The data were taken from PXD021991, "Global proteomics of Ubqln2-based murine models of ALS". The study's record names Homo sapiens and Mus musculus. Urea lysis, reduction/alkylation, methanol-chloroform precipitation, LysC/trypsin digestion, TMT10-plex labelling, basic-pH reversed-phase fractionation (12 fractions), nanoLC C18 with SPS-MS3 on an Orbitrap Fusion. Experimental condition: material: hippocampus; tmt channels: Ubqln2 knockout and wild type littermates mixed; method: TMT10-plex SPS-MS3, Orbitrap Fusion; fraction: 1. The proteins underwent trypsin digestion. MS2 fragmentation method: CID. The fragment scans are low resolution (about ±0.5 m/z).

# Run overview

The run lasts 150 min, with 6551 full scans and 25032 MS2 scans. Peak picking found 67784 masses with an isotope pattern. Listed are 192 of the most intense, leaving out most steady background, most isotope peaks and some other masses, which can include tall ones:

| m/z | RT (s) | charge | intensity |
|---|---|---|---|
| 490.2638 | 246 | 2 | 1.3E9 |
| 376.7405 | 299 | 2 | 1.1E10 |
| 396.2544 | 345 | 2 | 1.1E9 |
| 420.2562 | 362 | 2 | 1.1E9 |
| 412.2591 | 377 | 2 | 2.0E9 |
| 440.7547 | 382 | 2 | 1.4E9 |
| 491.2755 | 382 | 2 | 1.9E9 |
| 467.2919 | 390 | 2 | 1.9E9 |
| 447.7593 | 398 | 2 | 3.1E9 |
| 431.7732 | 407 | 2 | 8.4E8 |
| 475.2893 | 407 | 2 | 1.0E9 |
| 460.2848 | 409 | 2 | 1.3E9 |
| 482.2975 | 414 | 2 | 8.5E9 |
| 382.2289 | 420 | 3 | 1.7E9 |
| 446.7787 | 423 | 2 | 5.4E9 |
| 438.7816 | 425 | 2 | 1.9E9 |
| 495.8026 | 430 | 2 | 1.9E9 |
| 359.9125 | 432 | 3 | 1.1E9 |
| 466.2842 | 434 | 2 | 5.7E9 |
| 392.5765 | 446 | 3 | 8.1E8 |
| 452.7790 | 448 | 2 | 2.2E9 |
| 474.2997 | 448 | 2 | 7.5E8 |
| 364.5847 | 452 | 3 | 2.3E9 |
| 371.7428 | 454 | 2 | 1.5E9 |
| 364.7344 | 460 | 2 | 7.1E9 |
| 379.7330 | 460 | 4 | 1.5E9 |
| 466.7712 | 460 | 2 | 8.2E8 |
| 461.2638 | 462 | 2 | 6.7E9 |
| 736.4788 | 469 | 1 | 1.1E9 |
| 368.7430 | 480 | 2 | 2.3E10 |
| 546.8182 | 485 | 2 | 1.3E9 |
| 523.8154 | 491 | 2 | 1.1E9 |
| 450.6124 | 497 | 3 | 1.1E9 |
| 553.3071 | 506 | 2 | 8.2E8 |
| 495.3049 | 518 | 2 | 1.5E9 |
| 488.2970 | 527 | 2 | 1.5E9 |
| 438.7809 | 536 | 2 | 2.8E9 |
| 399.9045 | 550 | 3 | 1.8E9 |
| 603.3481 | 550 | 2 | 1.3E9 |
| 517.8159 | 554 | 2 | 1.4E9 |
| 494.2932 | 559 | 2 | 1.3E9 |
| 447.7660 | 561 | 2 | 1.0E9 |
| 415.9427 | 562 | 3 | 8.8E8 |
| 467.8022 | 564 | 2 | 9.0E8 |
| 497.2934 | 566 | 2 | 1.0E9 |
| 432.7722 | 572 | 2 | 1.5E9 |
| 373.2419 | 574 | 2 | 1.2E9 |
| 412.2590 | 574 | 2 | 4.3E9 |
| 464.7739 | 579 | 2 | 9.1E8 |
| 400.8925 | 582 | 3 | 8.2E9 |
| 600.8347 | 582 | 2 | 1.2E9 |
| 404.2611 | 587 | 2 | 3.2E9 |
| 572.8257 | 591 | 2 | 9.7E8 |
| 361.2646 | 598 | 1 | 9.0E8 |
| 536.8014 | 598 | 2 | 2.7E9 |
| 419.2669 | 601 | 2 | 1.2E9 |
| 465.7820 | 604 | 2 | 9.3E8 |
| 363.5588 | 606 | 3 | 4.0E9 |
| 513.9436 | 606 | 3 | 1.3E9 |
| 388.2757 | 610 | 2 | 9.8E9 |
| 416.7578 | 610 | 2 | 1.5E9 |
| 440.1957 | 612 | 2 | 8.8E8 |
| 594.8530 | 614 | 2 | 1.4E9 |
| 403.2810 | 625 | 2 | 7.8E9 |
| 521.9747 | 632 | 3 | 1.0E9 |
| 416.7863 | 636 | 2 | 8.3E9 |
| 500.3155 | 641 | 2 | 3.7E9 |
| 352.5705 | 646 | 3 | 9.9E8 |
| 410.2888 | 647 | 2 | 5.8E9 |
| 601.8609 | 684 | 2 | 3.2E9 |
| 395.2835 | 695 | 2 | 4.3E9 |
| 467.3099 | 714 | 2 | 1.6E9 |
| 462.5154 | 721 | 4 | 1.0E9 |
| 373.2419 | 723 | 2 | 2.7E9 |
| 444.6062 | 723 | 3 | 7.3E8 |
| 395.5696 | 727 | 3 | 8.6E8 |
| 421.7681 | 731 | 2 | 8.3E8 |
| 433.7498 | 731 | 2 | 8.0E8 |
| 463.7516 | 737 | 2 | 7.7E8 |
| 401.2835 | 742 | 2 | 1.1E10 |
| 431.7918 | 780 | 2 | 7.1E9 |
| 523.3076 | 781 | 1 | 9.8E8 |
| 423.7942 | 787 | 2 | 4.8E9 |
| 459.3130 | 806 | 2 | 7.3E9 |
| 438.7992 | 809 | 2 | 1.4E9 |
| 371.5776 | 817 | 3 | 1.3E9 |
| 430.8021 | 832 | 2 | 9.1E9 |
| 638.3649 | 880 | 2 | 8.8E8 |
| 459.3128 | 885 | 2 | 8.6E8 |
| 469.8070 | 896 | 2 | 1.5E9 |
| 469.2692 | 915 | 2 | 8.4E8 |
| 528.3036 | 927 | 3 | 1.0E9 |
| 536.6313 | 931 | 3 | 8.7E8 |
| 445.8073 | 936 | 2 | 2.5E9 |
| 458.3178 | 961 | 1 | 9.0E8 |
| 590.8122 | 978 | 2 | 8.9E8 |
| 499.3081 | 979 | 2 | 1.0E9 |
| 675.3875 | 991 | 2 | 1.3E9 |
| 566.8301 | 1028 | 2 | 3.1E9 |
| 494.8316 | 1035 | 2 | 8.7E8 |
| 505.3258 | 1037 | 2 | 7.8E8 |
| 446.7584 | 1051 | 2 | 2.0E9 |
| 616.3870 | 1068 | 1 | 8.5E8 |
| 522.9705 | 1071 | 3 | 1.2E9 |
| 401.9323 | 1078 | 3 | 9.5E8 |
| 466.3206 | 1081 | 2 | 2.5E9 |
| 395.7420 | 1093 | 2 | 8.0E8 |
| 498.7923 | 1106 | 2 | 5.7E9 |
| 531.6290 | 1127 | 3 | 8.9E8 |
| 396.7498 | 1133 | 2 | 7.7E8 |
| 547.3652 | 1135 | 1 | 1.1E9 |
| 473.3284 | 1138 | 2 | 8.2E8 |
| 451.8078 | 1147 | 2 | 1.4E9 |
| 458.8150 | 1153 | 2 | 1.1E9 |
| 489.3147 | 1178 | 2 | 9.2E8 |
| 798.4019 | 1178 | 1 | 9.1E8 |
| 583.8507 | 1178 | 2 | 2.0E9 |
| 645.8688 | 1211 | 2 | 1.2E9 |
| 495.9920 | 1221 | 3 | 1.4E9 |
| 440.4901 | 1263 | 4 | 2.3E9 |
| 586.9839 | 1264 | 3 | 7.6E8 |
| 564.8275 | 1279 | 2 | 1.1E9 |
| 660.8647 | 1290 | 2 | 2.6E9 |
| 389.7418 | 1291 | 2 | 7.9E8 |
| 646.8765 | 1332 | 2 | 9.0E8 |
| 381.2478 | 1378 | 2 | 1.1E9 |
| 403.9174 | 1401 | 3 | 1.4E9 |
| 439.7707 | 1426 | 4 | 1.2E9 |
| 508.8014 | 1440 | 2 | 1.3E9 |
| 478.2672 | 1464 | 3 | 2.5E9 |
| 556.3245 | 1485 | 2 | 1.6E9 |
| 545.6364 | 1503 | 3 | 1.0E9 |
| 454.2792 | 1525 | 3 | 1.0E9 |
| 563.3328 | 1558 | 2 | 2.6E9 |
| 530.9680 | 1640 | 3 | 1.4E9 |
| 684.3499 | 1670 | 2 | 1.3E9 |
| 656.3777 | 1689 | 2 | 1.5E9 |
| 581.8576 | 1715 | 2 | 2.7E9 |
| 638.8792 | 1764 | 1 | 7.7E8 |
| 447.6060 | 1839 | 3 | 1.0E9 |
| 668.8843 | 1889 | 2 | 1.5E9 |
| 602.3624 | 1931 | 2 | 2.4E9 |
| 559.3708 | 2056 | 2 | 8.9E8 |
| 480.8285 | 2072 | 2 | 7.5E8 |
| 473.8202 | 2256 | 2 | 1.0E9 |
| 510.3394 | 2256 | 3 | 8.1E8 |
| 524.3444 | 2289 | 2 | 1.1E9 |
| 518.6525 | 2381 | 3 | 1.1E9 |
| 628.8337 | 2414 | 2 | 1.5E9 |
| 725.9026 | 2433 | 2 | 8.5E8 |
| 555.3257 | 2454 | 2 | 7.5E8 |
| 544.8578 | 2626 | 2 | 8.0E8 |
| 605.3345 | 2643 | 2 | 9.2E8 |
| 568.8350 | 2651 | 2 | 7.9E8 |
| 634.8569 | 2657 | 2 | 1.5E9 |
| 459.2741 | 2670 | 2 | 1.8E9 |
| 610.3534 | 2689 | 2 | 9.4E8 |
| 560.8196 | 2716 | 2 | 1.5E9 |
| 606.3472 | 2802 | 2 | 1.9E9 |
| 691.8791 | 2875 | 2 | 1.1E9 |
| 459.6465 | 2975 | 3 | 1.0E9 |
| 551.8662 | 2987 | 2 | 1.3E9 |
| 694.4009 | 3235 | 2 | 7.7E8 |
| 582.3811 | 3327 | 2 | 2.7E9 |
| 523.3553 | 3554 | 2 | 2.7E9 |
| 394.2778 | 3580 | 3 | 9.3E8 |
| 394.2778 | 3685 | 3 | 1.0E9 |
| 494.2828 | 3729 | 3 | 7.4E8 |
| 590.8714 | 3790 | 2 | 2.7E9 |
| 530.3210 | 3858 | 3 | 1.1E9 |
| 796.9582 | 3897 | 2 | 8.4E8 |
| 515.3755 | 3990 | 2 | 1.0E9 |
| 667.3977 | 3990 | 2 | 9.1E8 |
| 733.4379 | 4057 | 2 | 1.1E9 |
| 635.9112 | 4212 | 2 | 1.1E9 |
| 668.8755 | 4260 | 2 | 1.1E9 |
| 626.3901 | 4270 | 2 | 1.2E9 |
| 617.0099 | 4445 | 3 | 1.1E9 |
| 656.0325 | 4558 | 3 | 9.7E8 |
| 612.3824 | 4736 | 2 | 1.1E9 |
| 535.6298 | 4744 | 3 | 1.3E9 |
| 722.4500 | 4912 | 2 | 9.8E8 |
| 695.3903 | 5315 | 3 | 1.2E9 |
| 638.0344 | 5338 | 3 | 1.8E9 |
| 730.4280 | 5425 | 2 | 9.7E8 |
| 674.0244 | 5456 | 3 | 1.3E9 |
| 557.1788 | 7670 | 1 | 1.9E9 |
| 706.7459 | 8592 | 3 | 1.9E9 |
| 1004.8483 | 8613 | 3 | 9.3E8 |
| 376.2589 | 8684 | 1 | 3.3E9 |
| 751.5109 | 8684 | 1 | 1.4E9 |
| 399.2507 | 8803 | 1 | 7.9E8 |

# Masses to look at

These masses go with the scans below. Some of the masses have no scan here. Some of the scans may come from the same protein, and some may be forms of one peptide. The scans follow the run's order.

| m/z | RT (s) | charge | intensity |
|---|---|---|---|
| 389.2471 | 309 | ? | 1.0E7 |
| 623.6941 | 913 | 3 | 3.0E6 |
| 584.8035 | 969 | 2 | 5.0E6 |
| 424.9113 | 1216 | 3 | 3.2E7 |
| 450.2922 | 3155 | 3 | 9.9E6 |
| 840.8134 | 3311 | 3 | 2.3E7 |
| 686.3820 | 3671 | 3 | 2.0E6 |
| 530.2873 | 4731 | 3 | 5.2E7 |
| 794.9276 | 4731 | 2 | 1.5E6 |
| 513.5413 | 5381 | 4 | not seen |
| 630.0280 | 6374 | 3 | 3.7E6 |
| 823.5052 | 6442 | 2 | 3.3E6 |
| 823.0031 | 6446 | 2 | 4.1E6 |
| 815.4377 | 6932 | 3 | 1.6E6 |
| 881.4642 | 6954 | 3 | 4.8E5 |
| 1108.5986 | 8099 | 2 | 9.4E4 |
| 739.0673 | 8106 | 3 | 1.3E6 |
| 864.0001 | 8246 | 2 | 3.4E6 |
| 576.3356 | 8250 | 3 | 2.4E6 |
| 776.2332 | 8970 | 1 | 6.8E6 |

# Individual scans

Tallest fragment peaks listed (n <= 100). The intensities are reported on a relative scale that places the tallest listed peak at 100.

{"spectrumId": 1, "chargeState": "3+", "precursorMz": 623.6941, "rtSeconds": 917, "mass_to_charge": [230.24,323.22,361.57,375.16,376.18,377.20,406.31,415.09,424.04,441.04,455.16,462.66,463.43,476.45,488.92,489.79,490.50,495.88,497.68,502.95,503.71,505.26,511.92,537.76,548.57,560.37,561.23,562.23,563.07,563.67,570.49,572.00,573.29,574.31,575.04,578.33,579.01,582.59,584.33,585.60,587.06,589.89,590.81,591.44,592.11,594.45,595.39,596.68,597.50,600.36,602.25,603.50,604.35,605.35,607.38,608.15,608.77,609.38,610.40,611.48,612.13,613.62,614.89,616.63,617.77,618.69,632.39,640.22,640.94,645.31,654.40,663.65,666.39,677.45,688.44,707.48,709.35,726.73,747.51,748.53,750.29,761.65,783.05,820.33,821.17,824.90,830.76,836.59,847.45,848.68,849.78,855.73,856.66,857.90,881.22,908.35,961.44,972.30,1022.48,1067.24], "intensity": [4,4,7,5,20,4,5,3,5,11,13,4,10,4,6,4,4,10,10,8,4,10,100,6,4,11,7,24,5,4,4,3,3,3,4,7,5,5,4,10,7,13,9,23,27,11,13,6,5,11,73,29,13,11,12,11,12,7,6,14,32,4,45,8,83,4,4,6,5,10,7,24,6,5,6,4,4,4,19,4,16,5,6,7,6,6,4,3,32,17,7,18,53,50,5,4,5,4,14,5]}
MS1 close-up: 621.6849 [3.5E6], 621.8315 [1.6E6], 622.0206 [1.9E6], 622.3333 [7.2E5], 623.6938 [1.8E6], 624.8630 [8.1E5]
Assignments: 376.18 y1 +K(tmt), 505.26 y2 +E, 562.23 y3 +G, 750.29 y5 +ST, 847.45 y6 +P, 961.44 y7 +N, 455.16 b4++, 1022.48 b5 +N, 511.92 b5++, 747.51 b10++, 560.37 y9++ or b6++, 645.31 y4-H2O or b8-H2O++, 617.77 precursor-H2O+++, 377.20 y1 isotope, 563.07 y3 isotope
Ranked matches:
1) (tmt)-K(tmt)YGTNPSTGEK(tmt) (firm, 99%)
Source protein: RING-type E3 ubiquitin-protein ligase PPIL2 (Ppil2, Q9D787)

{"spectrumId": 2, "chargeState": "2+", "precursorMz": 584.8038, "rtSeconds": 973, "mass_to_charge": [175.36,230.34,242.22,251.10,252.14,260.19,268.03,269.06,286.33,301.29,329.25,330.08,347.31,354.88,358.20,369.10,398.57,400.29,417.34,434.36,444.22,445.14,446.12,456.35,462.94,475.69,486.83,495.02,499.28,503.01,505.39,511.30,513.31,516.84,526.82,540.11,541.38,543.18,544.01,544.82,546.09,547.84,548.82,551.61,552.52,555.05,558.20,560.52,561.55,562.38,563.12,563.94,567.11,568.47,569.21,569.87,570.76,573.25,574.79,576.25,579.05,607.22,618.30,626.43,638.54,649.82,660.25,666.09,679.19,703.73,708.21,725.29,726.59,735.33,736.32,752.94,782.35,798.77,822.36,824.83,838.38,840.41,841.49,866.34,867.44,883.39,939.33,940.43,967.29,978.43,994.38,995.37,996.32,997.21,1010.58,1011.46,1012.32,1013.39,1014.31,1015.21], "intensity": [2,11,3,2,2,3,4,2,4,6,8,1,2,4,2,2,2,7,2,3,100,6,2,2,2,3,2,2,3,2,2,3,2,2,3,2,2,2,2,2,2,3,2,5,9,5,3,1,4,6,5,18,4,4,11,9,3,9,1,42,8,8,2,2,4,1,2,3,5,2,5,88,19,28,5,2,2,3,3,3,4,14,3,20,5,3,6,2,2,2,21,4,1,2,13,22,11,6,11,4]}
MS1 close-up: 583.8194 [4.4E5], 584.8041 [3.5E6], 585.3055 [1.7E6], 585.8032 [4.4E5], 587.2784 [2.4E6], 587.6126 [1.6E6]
Assignments: 434.36 y3 +MQR, 725.29 y5 +YQ, 840.41 y6 +D, 329.25 b1 +(tmt)-V, 444.22 b2 +D, 607.22 b3 +Y, 735.33 b4 +Q, 866.34 b5 +M, 994.38 b6 +Q, 822.36 y6-H2O, 301.29 a1, 445.14 b2 isotope, 736.32 b4 isotope, 841.49 y6 isotope, 867.44 b5 isotope, 995.37 b6 isotope
Ranked matches:
1) (tmt)-VDYQMQR (firm, 99%)
Source protein: GATOR2 complex protein WDR59 (Wdr59, Q8C0M0)

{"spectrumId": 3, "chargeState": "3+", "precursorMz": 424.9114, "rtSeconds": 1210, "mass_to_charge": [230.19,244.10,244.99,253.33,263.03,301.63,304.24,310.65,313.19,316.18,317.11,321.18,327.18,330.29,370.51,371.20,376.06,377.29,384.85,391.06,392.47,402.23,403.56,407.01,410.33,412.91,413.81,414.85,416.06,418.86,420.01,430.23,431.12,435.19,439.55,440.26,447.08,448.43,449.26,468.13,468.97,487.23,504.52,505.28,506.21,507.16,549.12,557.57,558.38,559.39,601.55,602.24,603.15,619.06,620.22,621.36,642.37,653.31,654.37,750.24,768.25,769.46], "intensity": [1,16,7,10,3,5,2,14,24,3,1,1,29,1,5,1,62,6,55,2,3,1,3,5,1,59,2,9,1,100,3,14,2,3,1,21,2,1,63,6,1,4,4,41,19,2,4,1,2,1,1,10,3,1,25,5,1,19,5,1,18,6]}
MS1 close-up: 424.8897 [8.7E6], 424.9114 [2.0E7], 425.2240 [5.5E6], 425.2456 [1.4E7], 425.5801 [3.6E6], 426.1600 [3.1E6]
Assignments: 376.06 y1 +K(tmt), 505.28 y2 +E, 253.33 y2++, 602.24 y3 +P, 301.63 y3++, 430.23 b2 +(tmt)-AE, 768.25 b6, 384.85 b6++, 449.26 b7++ +E, 653.31 b5-H2O, 327.18 b5-H2O++, 440.26 b7-H2O++, 244.10 b3++ or y2-H2O++, 418.86 precursor-H2O+++, 431.12 b2 isotope, 603.15 y3 isotope, 654.37 b5-H2O isotope
Ranked matches:
1) (tmt)-AEGSPPEK(tmt) (tentative, 45%)
2) (tmt)-SPAEGPEK(tmt) (speculative, 10%)
Source protein: Ataxin-7-like protein 2 (ATXN7L2, Q5T6C5, Homo sapiens), if the peptide is right

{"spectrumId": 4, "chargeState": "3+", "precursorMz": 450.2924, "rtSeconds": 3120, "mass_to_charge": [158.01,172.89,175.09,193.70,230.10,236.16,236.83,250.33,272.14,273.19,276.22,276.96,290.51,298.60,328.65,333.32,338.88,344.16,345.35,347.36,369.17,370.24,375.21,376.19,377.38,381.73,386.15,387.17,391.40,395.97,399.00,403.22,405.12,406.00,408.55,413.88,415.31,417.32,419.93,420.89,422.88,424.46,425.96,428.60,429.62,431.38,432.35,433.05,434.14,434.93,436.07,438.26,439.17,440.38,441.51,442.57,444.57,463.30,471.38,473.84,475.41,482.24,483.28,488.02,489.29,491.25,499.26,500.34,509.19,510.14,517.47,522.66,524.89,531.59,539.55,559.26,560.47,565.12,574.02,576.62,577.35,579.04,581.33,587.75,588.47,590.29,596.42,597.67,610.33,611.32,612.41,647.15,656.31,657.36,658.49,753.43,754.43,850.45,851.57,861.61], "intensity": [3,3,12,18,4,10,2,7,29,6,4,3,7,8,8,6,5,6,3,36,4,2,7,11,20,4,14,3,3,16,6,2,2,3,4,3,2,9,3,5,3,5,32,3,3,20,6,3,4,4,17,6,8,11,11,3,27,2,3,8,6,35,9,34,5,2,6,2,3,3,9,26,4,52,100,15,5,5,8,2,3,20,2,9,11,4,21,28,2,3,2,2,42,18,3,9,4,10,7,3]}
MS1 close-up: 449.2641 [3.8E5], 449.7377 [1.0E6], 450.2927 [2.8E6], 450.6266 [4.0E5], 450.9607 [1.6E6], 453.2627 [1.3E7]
Assignments: 175.09 y1 +R, 375.21 y3 +SL, 559.26 y5 +AI, 656.31 y6 +P, 328.65 y6++, 753.43 y7 +P, 377.38 y7++, 850.45 y8 +P, 425.96 y8++, 482.24 y9++ +L, 386.15 b1 +(tmt)-R, 193.70 b1++, 499.26 b2 +L, 596.42 b3 +P, 298.60 b3++, 347.36 b4++ +P, 395.97 b5++ +P, 431.38 b6++ +A, 488.02 b7++ +I, 531.59 b8++ +S, 587.75 b9++ +L, 444.57 precursor-H2O+++, 387.17 b1 isotope, 500.34 b2 isotope, 657.36 y6 isotope, 754.43 y7 isotope
Ranked matches:
1) (tmt)-RLPPPAISLR (firm, 99%)
Source protein: SH3 and multiple ankyrin repeat domains protein 1 (Shank1, D3YZU1)

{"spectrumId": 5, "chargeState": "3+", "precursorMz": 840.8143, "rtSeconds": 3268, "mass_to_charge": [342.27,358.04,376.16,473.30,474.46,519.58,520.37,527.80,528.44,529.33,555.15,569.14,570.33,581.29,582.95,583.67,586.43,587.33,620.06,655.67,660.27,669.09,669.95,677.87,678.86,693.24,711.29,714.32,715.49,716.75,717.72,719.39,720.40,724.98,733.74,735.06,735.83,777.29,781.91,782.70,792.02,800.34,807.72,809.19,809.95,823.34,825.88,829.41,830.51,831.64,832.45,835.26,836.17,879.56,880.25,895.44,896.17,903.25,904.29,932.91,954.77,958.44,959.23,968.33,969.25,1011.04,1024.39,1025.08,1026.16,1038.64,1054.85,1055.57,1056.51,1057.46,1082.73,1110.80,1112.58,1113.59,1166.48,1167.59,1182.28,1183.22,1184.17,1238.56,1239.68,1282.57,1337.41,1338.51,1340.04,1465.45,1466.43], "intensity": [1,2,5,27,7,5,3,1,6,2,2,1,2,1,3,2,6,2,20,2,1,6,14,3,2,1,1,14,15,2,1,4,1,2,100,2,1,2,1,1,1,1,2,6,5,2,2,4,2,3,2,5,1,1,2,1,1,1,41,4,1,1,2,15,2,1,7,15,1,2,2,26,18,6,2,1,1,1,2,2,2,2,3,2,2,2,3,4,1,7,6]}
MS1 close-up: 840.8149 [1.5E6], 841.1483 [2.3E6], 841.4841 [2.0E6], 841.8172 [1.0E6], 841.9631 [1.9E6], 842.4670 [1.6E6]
Assignments: 376.16 y1 +K(tmt), 473.30 y2 +P, 586.43 y3 +L, 714.32 y5 +GA, 829.41 y6 +D, 1055.57 y8 +PE, 528.44 y8++, 715.49 b2 +(tmt)-QK(tmt), 1238.56 b7, 620.06 b7++, 733.74 b9++ +VQ, 904.29 b12++ +PED, 968.33 b14++ +GA, 474.46 y2 isotope, 587.33 y3 isotope, 830.51 y6 isotope, 1056.51 y8 isotope, 1239.68 b7 isotope
Ranked matches:
1) (tmt)-QK(tmt)PPEAEVQPEDGALPK(tmt) (firm, 99%)
Source protein: A-kinase anchor protein 5 (Akap5, D3YVF0)

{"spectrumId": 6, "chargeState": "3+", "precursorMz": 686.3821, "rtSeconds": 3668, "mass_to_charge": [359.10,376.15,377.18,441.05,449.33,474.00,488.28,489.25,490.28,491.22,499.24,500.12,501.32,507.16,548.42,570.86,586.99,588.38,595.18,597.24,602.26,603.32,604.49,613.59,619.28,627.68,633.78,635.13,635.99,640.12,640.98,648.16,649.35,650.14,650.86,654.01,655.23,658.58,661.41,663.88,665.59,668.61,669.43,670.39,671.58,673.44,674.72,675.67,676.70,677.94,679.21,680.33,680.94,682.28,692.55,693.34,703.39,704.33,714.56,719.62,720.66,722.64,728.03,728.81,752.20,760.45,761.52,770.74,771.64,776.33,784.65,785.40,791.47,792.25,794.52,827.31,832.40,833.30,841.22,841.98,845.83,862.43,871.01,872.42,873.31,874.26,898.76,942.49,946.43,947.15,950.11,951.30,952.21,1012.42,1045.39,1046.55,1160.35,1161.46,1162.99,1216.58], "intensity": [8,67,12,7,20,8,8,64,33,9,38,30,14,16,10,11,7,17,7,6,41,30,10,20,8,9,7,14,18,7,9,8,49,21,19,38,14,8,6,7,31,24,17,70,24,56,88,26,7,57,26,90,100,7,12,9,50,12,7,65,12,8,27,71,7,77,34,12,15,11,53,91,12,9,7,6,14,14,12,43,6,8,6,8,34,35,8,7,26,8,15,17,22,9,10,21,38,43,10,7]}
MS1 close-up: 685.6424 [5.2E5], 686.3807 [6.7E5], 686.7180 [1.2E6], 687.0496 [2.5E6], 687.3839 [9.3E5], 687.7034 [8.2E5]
Assignments: 376.15 y1 +K(tmt), 489.25 y2 +L, 602.26 y3 +L, 673.44 y4 +A, 760.45 y5 +S, 449.33 y6++ +H, 1012.42 y7 +D, 507.16 y7++, 613.59 y9++ +NV, 677.94 y10++ +E, 588.38 b4, 703.39 b5 +N(deam), 832.40 b6 +E, 946.43 b7 +N, 474.00 b7++, 1045.39 b8 +V, 1160.35 b9 +D, 649.35 b10++ +H, 728.81 b12++ +SA, 784.65 b13++ +L, 841.22 b14++ +L, 680.33 precursor-H2O+++, 377.18 y1 isotope, 704.33 b5 isotope, 761.52 y5 isotope
Ranked matches:
1) (tmt)-ASSLN(deam)ENVDHSALLK(tmt) (firm, 98%)
Source protein: Neurabin-2 (Ppp1r9b, Q6R891)

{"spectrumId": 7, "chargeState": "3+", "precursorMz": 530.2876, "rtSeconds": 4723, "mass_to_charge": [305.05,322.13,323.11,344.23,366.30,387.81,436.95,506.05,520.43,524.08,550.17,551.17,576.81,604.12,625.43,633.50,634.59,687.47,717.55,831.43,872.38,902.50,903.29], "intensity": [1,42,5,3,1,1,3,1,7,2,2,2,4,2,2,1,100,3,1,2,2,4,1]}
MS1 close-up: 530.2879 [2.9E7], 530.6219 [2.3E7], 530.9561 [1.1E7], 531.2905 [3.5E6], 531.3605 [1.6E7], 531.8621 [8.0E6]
Assignments: 322.13 y2 +FR, 550.17 y4 +ID, 687.47 y5 +H, 344.23 y5++, 872.38 y8 +GGA, 604.12 b3 +(tmt)-TLC(cam), 831.43 b6 +LGG, 902.50 b7 +A, 520.43 b8++ +H, 576.81 b9++ +I, 634.59 b10++ +D
Ranked matches:
1) (tmt)-TLC(cam)LGGAHIDFR (firm, 99%)
Source protein: SH3 and multiple ankyrin repeat domains protein 1 (Shank1, D3YZU1)

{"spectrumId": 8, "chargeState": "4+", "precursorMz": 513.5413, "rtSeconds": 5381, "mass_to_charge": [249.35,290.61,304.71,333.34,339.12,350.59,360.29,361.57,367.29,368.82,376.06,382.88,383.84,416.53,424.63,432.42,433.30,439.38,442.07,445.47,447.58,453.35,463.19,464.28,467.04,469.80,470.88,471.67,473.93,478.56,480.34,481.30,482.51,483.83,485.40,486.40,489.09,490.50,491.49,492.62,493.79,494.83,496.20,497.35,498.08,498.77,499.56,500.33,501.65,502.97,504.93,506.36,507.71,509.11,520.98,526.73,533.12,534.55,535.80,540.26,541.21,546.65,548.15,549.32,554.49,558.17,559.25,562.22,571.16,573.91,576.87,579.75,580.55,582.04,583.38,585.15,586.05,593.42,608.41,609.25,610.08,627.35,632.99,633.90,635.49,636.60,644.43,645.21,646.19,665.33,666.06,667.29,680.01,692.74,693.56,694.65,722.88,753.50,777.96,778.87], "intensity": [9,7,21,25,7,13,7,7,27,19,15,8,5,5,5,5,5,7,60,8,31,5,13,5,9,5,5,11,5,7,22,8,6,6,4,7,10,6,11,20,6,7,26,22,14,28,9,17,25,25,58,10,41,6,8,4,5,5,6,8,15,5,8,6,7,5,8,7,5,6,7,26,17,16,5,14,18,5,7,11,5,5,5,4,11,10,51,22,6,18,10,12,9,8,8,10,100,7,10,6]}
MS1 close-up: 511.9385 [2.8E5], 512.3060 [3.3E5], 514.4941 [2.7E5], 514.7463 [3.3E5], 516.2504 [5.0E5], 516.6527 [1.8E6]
Assignments: 442.07 y7++, 506.36 y8++ +E, 644.43 y10++ +EF, 722.88 y12++ +GV, 367.29 b1 +(tmt)-H, 608.41 b3 +LQ, 304.71 b3++, 665.33 b4 +G, 333.34 b4++, 382.88 b5++ +V, 447.58 b6++ +E, 480.34 b2 or y4-H2O
Ranked matches:
1) (tmt)-HLQGVEFEMRPPLLR (firm, 99%)
Source protein: SH3 and multiple ankyrin repeat domains protein 1 (Shank1, D3YZU1)

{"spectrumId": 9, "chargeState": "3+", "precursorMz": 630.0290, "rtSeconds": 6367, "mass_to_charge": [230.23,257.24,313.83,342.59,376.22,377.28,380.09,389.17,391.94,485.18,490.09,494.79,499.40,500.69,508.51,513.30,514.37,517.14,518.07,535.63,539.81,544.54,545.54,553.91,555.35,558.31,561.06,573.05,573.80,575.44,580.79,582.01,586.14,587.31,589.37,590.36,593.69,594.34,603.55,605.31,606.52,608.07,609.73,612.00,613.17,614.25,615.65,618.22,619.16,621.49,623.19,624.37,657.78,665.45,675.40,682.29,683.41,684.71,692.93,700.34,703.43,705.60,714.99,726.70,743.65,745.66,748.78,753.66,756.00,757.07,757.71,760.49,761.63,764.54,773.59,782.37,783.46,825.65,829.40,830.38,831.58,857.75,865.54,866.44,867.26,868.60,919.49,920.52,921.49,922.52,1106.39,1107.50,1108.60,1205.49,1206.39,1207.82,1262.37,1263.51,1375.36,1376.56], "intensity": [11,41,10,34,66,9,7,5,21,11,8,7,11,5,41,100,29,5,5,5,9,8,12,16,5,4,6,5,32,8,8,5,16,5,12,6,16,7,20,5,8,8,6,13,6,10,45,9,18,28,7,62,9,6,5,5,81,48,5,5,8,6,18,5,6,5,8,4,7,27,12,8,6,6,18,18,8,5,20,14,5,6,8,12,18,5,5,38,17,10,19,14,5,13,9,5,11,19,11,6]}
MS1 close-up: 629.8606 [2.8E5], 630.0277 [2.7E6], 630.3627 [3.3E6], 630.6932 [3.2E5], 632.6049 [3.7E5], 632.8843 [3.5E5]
Assignments: 376.22 y1 +K(tmt), 513.30 y2 +H, 257.24 y2++, 313.83 y3++ +I, 683.41 y4 +G, 782.37 y5 +V, 391.94 y5++, 485.18 y6++ +W, 773.59 y11++, 589.37 b3 +(tmt)-IFV, 703.43 b4 +N, 760.49 b5 +G, 920.52 b6 +C(cam), 1106.39 b7 +W, 553.91 b7++, 1205.49 b8 +V, 603.55 b8++, 757.07 b11++ +GIH, 665.45 y4-H2O, 594.34 b8-H2O++, 675.40 a4, 624.37 precursor-H2O+++, 377.28 y1 isotope, 514.37 y2 isotope, 590.36 b3 isotope, 783.46 y5 isotope, 921.49 b6 isotope, 1107.50 b7 isotope, 1206.39 b8 isotope
Ranked matches:
1) (tmt)-IFVNGC(cam)WVGIHK(tmt) (firm, 99%)
Source protein: DNA-directed RNA polymerase II subunit RPB2 (Polr2b, Q8CFI7)

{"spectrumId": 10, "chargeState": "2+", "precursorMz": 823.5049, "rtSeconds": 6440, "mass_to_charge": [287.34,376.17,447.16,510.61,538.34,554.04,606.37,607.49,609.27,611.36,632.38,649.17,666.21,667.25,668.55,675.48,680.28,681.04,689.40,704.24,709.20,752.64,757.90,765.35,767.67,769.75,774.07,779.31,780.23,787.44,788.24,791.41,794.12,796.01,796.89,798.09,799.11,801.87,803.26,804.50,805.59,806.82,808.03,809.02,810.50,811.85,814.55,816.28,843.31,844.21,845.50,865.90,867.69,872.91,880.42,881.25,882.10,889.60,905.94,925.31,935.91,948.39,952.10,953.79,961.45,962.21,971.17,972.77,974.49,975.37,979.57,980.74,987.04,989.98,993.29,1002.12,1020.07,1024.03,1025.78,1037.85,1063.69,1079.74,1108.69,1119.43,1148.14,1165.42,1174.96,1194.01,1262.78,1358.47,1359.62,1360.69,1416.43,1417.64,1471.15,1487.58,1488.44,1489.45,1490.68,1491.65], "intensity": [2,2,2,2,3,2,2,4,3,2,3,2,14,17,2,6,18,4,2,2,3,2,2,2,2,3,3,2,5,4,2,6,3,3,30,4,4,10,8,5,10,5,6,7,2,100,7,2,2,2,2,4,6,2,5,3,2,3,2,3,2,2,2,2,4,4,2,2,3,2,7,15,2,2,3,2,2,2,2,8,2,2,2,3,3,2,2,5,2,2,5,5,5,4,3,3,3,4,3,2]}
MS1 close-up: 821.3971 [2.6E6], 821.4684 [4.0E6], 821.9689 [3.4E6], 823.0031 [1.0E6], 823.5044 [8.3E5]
Assignments: 680.28 y14++, 538.34 b4, 609.27 b5 +A, 880.42 b8 +GLT, 666.21 b6 or y6, 881.25 b8 isotope
Ranked matches:
1) (tmt)-GPPGAGLTVPPALLR picked at isotope +1 (speculative, 30%)
Source protein: SH3 and multiple ankyrin repeat domains protein 1 (Shank1, D3YZU1), if the peptide is right

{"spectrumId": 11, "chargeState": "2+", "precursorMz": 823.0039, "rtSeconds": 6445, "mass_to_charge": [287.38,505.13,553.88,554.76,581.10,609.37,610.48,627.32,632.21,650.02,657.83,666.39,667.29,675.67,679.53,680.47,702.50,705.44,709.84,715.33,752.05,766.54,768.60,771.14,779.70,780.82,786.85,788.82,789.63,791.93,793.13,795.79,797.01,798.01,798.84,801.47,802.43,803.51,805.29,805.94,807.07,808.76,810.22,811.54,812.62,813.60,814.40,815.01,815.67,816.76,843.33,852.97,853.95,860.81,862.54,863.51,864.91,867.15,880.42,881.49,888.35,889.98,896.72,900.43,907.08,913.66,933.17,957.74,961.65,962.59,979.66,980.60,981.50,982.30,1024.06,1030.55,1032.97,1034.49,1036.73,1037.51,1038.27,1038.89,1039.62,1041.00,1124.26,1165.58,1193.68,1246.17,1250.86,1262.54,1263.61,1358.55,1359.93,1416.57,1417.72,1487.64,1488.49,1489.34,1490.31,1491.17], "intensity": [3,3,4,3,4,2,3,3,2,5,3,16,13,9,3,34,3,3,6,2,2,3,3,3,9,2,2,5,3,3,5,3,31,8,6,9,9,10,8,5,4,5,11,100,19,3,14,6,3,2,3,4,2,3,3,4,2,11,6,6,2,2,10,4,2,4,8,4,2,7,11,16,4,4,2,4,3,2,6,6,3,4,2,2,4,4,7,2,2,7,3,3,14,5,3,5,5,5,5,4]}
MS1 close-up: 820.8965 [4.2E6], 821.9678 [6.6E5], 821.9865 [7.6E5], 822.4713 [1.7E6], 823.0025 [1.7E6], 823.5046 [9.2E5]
Assignments: 1036.73 y10, 609.37 b5, 779.70 b7 +GL, 880.42 b8 +T, 862.54 b8-H2O, 666.39 b6 or y6, 979.66 y9 or b9, 780.82 b7 isotope
Ranked matches:
1) (tmt)-GPPGAGLTVPPALLR (good, 90%)
Source protein: SH3 and multiple ankyrin repeat domains protein 1 (Shank1, D3YZU1)

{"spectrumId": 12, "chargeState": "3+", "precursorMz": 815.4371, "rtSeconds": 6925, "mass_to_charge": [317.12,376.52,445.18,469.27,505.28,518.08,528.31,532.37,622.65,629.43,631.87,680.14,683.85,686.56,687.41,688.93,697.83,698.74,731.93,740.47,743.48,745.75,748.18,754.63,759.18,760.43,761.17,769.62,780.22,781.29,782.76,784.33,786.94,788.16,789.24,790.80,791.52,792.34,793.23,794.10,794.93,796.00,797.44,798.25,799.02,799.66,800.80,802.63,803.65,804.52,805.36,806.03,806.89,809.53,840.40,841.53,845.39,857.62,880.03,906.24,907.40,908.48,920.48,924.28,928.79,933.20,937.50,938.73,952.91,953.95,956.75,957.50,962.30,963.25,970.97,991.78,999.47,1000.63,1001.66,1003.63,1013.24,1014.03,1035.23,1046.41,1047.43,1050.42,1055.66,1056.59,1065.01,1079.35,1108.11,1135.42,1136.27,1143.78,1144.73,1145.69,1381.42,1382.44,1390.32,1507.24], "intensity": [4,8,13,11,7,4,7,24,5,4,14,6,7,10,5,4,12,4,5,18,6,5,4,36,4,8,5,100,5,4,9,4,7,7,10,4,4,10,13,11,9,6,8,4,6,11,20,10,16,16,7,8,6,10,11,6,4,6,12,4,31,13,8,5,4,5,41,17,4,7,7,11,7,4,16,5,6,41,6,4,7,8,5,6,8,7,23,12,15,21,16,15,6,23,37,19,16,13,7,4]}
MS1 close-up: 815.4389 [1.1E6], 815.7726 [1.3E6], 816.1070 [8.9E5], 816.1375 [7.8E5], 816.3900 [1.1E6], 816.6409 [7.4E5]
Assignments: 532.37 y4, 686.56 y6 +PG, 743.48 y7 +G, 840.40 y8 +P, 937.50 y9 +P, 469.27 y9++, 769.62 y14++, 1000.63 y18++, 1065.01 y19++ +Q, 317.12 b1 +(tmt)-S, 445.18 b2 +Q, 629.43 b4 +PS, 792.34 b5 +Y, 907.40 b6 +D, 697.83 b10++, 754.63 b11++ +L, 880.03 b14++ +PPG, 1014.03 b17++ +PGL, 1079.35 b18++ +M, 1135.42 b19++ +L, 760.43 y14-H2O++, 1055.66 y19-H2O++, 809.53 precursor-H2O+++, 687.41 y6 isotope, 841.53 y8 isotope
Ranked matches:
1) (tmt)-SQPSYDRPSFLPPGPGLMLR (firm, 99%)
Source protein: SH3 and multiple ankyrin repeat domains protein 1 (Shank1, D3YZU1)

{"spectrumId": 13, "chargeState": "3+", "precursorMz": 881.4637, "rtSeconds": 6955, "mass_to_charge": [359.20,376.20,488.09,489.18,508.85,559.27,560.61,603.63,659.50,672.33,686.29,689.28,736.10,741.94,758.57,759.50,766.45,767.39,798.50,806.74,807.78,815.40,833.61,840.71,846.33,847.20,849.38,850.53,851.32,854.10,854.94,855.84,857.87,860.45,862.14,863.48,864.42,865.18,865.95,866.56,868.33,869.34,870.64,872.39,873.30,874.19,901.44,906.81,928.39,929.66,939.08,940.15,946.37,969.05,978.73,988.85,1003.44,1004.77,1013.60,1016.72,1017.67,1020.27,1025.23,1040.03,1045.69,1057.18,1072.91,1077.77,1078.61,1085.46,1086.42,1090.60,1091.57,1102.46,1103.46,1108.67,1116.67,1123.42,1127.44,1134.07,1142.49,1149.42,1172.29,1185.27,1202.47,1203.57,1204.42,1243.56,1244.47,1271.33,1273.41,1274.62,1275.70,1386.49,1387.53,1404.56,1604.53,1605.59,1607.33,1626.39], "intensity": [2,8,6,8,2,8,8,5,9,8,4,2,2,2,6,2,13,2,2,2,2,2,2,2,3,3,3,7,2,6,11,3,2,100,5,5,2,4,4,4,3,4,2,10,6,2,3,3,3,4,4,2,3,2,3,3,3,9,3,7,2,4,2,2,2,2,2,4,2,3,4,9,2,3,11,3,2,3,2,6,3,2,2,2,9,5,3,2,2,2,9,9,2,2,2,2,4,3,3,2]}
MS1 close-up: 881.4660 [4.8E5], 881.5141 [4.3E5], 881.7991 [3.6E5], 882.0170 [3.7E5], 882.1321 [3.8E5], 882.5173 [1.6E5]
Assignments: 376.20 y1 +K(tmt), 489.18 y2 +I, 766.45 y4 +YN, 1016.72 y6 +HL, 815.40 y12++, 1045.69 y16++, 1013.60 b6, 1142.49 b7 +E, 939.08 b14++, 1134.07 b17++ +YNI, 872.39 y13++ or a5, 767.39 y4 isotope, 1017.67 y6 isotope
Ranked matches:
1) (tmt)-YC(cam)SM(ox)LIEEGGLQHLYNIK(tmt) (firm, 99%)
Source protein: Protein zyg-11 homolog B (Zyg11b, Q3UFS0)

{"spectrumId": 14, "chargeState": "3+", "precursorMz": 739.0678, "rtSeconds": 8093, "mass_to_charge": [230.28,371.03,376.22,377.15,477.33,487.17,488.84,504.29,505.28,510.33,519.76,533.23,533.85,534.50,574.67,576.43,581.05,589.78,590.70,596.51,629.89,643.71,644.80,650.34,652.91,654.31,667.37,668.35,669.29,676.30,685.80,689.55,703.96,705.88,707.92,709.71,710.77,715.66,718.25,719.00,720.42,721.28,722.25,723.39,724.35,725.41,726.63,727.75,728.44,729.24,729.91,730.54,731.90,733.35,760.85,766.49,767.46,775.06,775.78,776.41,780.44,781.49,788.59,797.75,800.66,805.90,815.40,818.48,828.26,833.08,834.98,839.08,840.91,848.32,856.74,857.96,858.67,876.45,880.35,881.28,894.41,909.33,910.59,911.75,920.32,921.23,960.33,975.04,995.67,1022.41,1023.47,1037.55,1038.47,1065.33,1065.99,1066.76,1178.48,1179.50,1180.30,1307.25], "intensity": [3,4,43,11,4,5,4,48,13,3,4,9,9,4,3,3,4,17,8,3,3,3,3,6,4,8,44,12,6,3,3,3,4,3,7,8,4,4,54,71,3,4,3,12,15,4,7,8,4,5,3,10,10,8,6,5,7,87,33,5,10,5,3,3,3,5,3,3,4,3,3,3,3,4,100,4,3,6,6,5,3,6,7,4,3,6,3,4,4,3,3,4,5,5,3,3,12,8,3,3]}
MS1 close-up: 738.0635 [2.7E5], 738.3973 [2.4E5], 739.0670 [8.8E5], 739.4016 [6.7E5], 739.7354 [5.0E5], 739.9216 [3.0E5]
Assignments: 376.22 y1 +K(tmt), 504.29 y2 +Q, 667.37 y3 +Y, 780.44 y4 +L, 1037.55 y6 +QE, 880.35 b5, 533.23 b7++ +NA, 1178.48 b8 +L, 589.78 b8++, 718.25 b10++ +QE, 775.06 b11++ +L, 856.74 b12++ +Y, 650.34 y3-NH3, 377.15 y1 isotope, 505.28 y2 isotope, 781.49 y4 isotope, 1179.50 b8 isotope
Ranked matches:
1) (tmt)-C(cam)YVDINALQELYQK(tmt) (firm, 99%)
Source protein: Tetratricopeptide repeat protein 39C (Ttc39c, Q8VE09)

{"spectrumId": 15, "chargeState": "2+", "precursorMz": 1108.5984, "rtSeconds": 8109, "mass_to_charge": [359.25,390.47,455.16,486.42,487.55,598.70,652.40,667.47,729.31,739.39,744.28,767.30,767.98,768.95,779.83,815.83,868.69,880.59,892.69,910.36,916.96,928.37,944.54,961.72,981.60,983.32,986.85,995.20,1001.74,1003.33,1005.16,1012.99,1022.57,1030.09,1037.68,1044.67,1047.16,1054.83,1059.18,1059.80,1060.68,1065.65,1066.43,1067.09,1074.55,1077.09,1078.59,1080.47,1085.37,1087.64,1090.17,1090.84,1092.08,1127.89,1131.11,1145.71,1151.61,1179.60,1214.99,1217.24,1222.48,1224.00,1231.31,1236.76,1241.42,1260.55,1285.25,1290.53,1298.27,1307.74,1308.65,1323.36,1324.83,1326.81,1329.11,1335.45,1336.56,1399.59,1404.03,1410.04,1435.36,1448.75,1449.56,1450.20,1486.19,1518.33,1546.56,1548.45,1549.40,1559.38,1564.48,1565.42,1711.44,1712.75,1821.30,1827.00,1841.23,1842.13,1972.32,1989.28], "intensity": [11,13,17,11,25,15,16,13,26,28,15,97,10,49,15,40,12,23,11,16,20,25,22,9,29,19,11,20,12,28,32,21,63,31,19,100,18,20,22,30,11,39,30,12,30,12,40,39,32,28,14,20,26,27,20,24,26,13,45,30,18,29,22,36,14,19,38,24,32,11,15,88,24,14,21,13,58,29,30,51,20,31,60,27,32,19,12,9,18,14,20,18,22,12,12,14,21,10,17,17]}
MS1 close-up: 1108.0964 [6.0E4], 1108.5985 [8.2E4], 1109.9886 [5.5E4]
Compared with scan 14, the neutral mass is about 1.00 Da heavier. Recurring here: scan 14's b5, y3 and y6.
Assignments: 667.47 y3 +YQK(tmt), 1037.68 y6 +QEL, 1336.56 y9 +N(deam)AL, 1449.56 y10 +I, 1827.00 y13 +YVD, 652.40 b3 +(tmt)-C(cam)YV, 767.30 b4 +D, 880.59 b5 +I, 995.20 b6 +N(deam), 1179.60 b8 +AL, 1307.74 b9 +Q, 1712.75 b12 +ELY, 359.25 y1-NH3, 1290.53 b9-NH3, 739.39 a4
Ranked matches:
1) (tmt)-C(cam)YVDIN(deam)ALQELYQK(tmt) (fair, 70%)
Source protein: Tetratricopeptide repeat protein 39C (Ttc39c, Q8VE09), if the peptide is right

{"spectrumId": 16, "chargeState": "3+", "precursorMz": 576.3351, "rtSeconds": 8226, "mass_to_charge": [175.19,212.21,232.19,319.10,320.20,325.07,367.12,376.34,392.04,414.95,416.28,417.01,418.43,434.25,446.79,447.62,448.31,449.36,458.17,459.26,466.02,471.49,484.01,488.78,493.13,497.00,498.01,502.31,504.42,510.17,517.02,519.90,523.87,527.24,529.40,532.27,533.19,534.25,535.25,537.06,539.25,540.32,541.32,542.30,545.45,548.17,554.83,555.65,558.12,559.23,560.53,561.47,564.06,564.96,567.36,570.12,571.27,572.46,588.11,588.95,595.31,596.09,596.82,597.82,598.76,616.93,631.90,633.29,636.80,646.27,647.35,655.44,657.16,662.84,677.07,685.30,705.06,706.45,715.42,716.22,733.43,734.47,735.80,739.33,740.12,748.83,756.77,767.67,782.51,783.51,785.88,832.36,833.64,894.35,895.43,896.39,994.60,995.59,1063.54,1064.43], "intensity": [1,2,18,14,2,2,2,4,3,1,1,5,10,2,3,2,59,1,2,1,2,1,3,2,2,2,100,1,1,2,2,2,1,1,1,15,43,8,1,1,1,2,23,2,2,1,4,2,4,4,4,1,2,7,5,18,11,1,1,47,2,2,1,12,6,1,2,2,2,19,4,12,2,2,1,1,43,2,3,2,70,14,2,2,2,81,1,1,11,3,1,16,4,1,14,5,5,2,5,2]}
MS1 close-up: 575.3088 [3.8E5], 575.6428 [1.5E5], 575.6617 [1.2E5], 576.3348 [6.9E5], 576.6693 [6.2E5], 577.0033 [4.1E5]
Assignments: 232.19 y2 +GR, 319.10 y3 +S, 533.19 y5 +DV, 646.27 y6 +L, 733.43 y7 +S, 832.36 y8 +V, 782.51 b5, 895.43 b6 +L, 448.31 b6++, 994.60 b7 +V, 498.01 b7++, 541.32 b8++ +S, 597.82 b9++ +L, 655.44 b10++ +D, 705.06 b11++ +V, 748.83 b12++ +S, 1063.54 b8-H2O, 532.27 b8-H2O++, 588.95 b9-H2O++, 534.25 y5 isotope, 647.35 y6 isotope, 734.47 y7 isotope, 783.51 b5 isotope, 896.39 b6 isotope, 995.59 b7 isotope, 1064.43 b8-H2O isotope
Ranked matches:
1) (tmt)-DILPNLVSLDVSGR (firm, 99%)
Source protein: Protein zyg-11 homolog B (Zyg11b, Q3UFS0)

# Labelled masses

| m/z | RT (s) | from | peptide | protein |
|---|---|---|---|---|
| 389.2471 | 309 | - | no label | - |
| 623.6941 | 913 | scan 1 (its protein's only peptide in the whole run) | (tmt)-K(tmt)YGTNPSTGEK(tmt) | Ppil2 (rests on one peptide) |
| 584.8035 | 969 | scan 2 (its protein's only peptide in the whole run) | (tmt)-VDYQMQR | Wdr59 (rests on one peptide) |
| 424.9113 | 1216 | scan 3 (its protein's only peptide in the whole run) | (tmt)-AEGSPPEK(tmt) (only a guess) | ATXN7L2, if the peptide is right (rests on one peptide) |
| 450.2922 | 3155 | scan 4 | (tmt)-RLPPPAISLR | Shank1 |
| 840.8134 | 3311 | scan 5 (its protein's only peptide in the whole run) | (tmt)-QK(tmt)PPEAEVQPEDGALPK(tmt) | Akap5 (rests on one peptide) |
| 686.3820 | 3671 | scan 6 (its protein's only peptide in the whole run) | (tmt)-ASSLN(deam)ENVDHSALLK(tmt) | Ppp1r9b (rests on one peptide) |
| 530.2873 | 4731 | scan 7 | (tmt)-TLC(cam)LGGAHIDFR | Shank1 |
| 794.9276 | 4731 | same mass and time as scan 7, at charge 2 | (tmt)-TLC(cam)LGGAHIDFR | Shank1 |
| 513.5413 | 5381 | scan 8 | (tmt)-HLQGVEFEMRPPLLR | Shank1 |
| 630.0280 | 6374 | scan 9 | (tmt)-IFVNGC(cam)WVGIHK(tmt) | Polr2b |
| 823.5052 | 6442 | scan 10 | (tmt)-GPPGAGLTVPPALLR picked at isotope +1 (only a guess) | Shank1, if the peptide is right |
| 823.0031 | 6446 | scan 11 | (tmt)-GPPGAGLTVPPALLR | Shank1 |
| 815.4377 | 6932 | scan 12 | (tmt)-SQPSYDRPSFLPPGPGLMLR | Shank1 |
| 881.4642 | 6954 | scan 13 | (tmt)-YC(cam)SM(ox)LIEEGGLQHLYNIK(tmt) | Zyg11b |
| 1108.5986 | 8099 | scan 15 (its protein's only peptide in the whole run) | (tmt)-C(cam)YVDIN(deam)ALQELYQK(tmt) (uncertain) | Ttc39c, if the peptide is right (rests on one peptide) |
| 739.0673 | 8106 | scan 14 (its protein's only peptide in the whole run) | (tmt)-C(cam)YVDINALQELYQK(tmt) | Ttc39c (rests on one peptide) |
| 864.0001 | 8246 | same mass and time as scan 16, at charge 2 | (tmt)-DILPNLVSLDVSGR | Zyg11b |
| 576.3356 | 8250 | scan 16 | (tmt)-DILPNLVSLDVSGR | Zyg11b |
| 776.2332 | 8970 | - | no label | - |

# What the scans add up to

- Scans 4, 7, 8, 11 and 12: 5 peptides of SH3 and multiple ankyrin repeat domains protein 1 (Shank1, D3YZU1). These scans cover residues 232-243, 422-436, 776-785, 876-895 and 1988-2002 of its 2167 residues. Scan 10 may belong here too.
- Scans 13 and 16: 2 peptides of Protein zyg-11 homolog B (Zyg11b, Q3UFS0). These scans cover residues 263-276 and 685-702 of its 744 residues.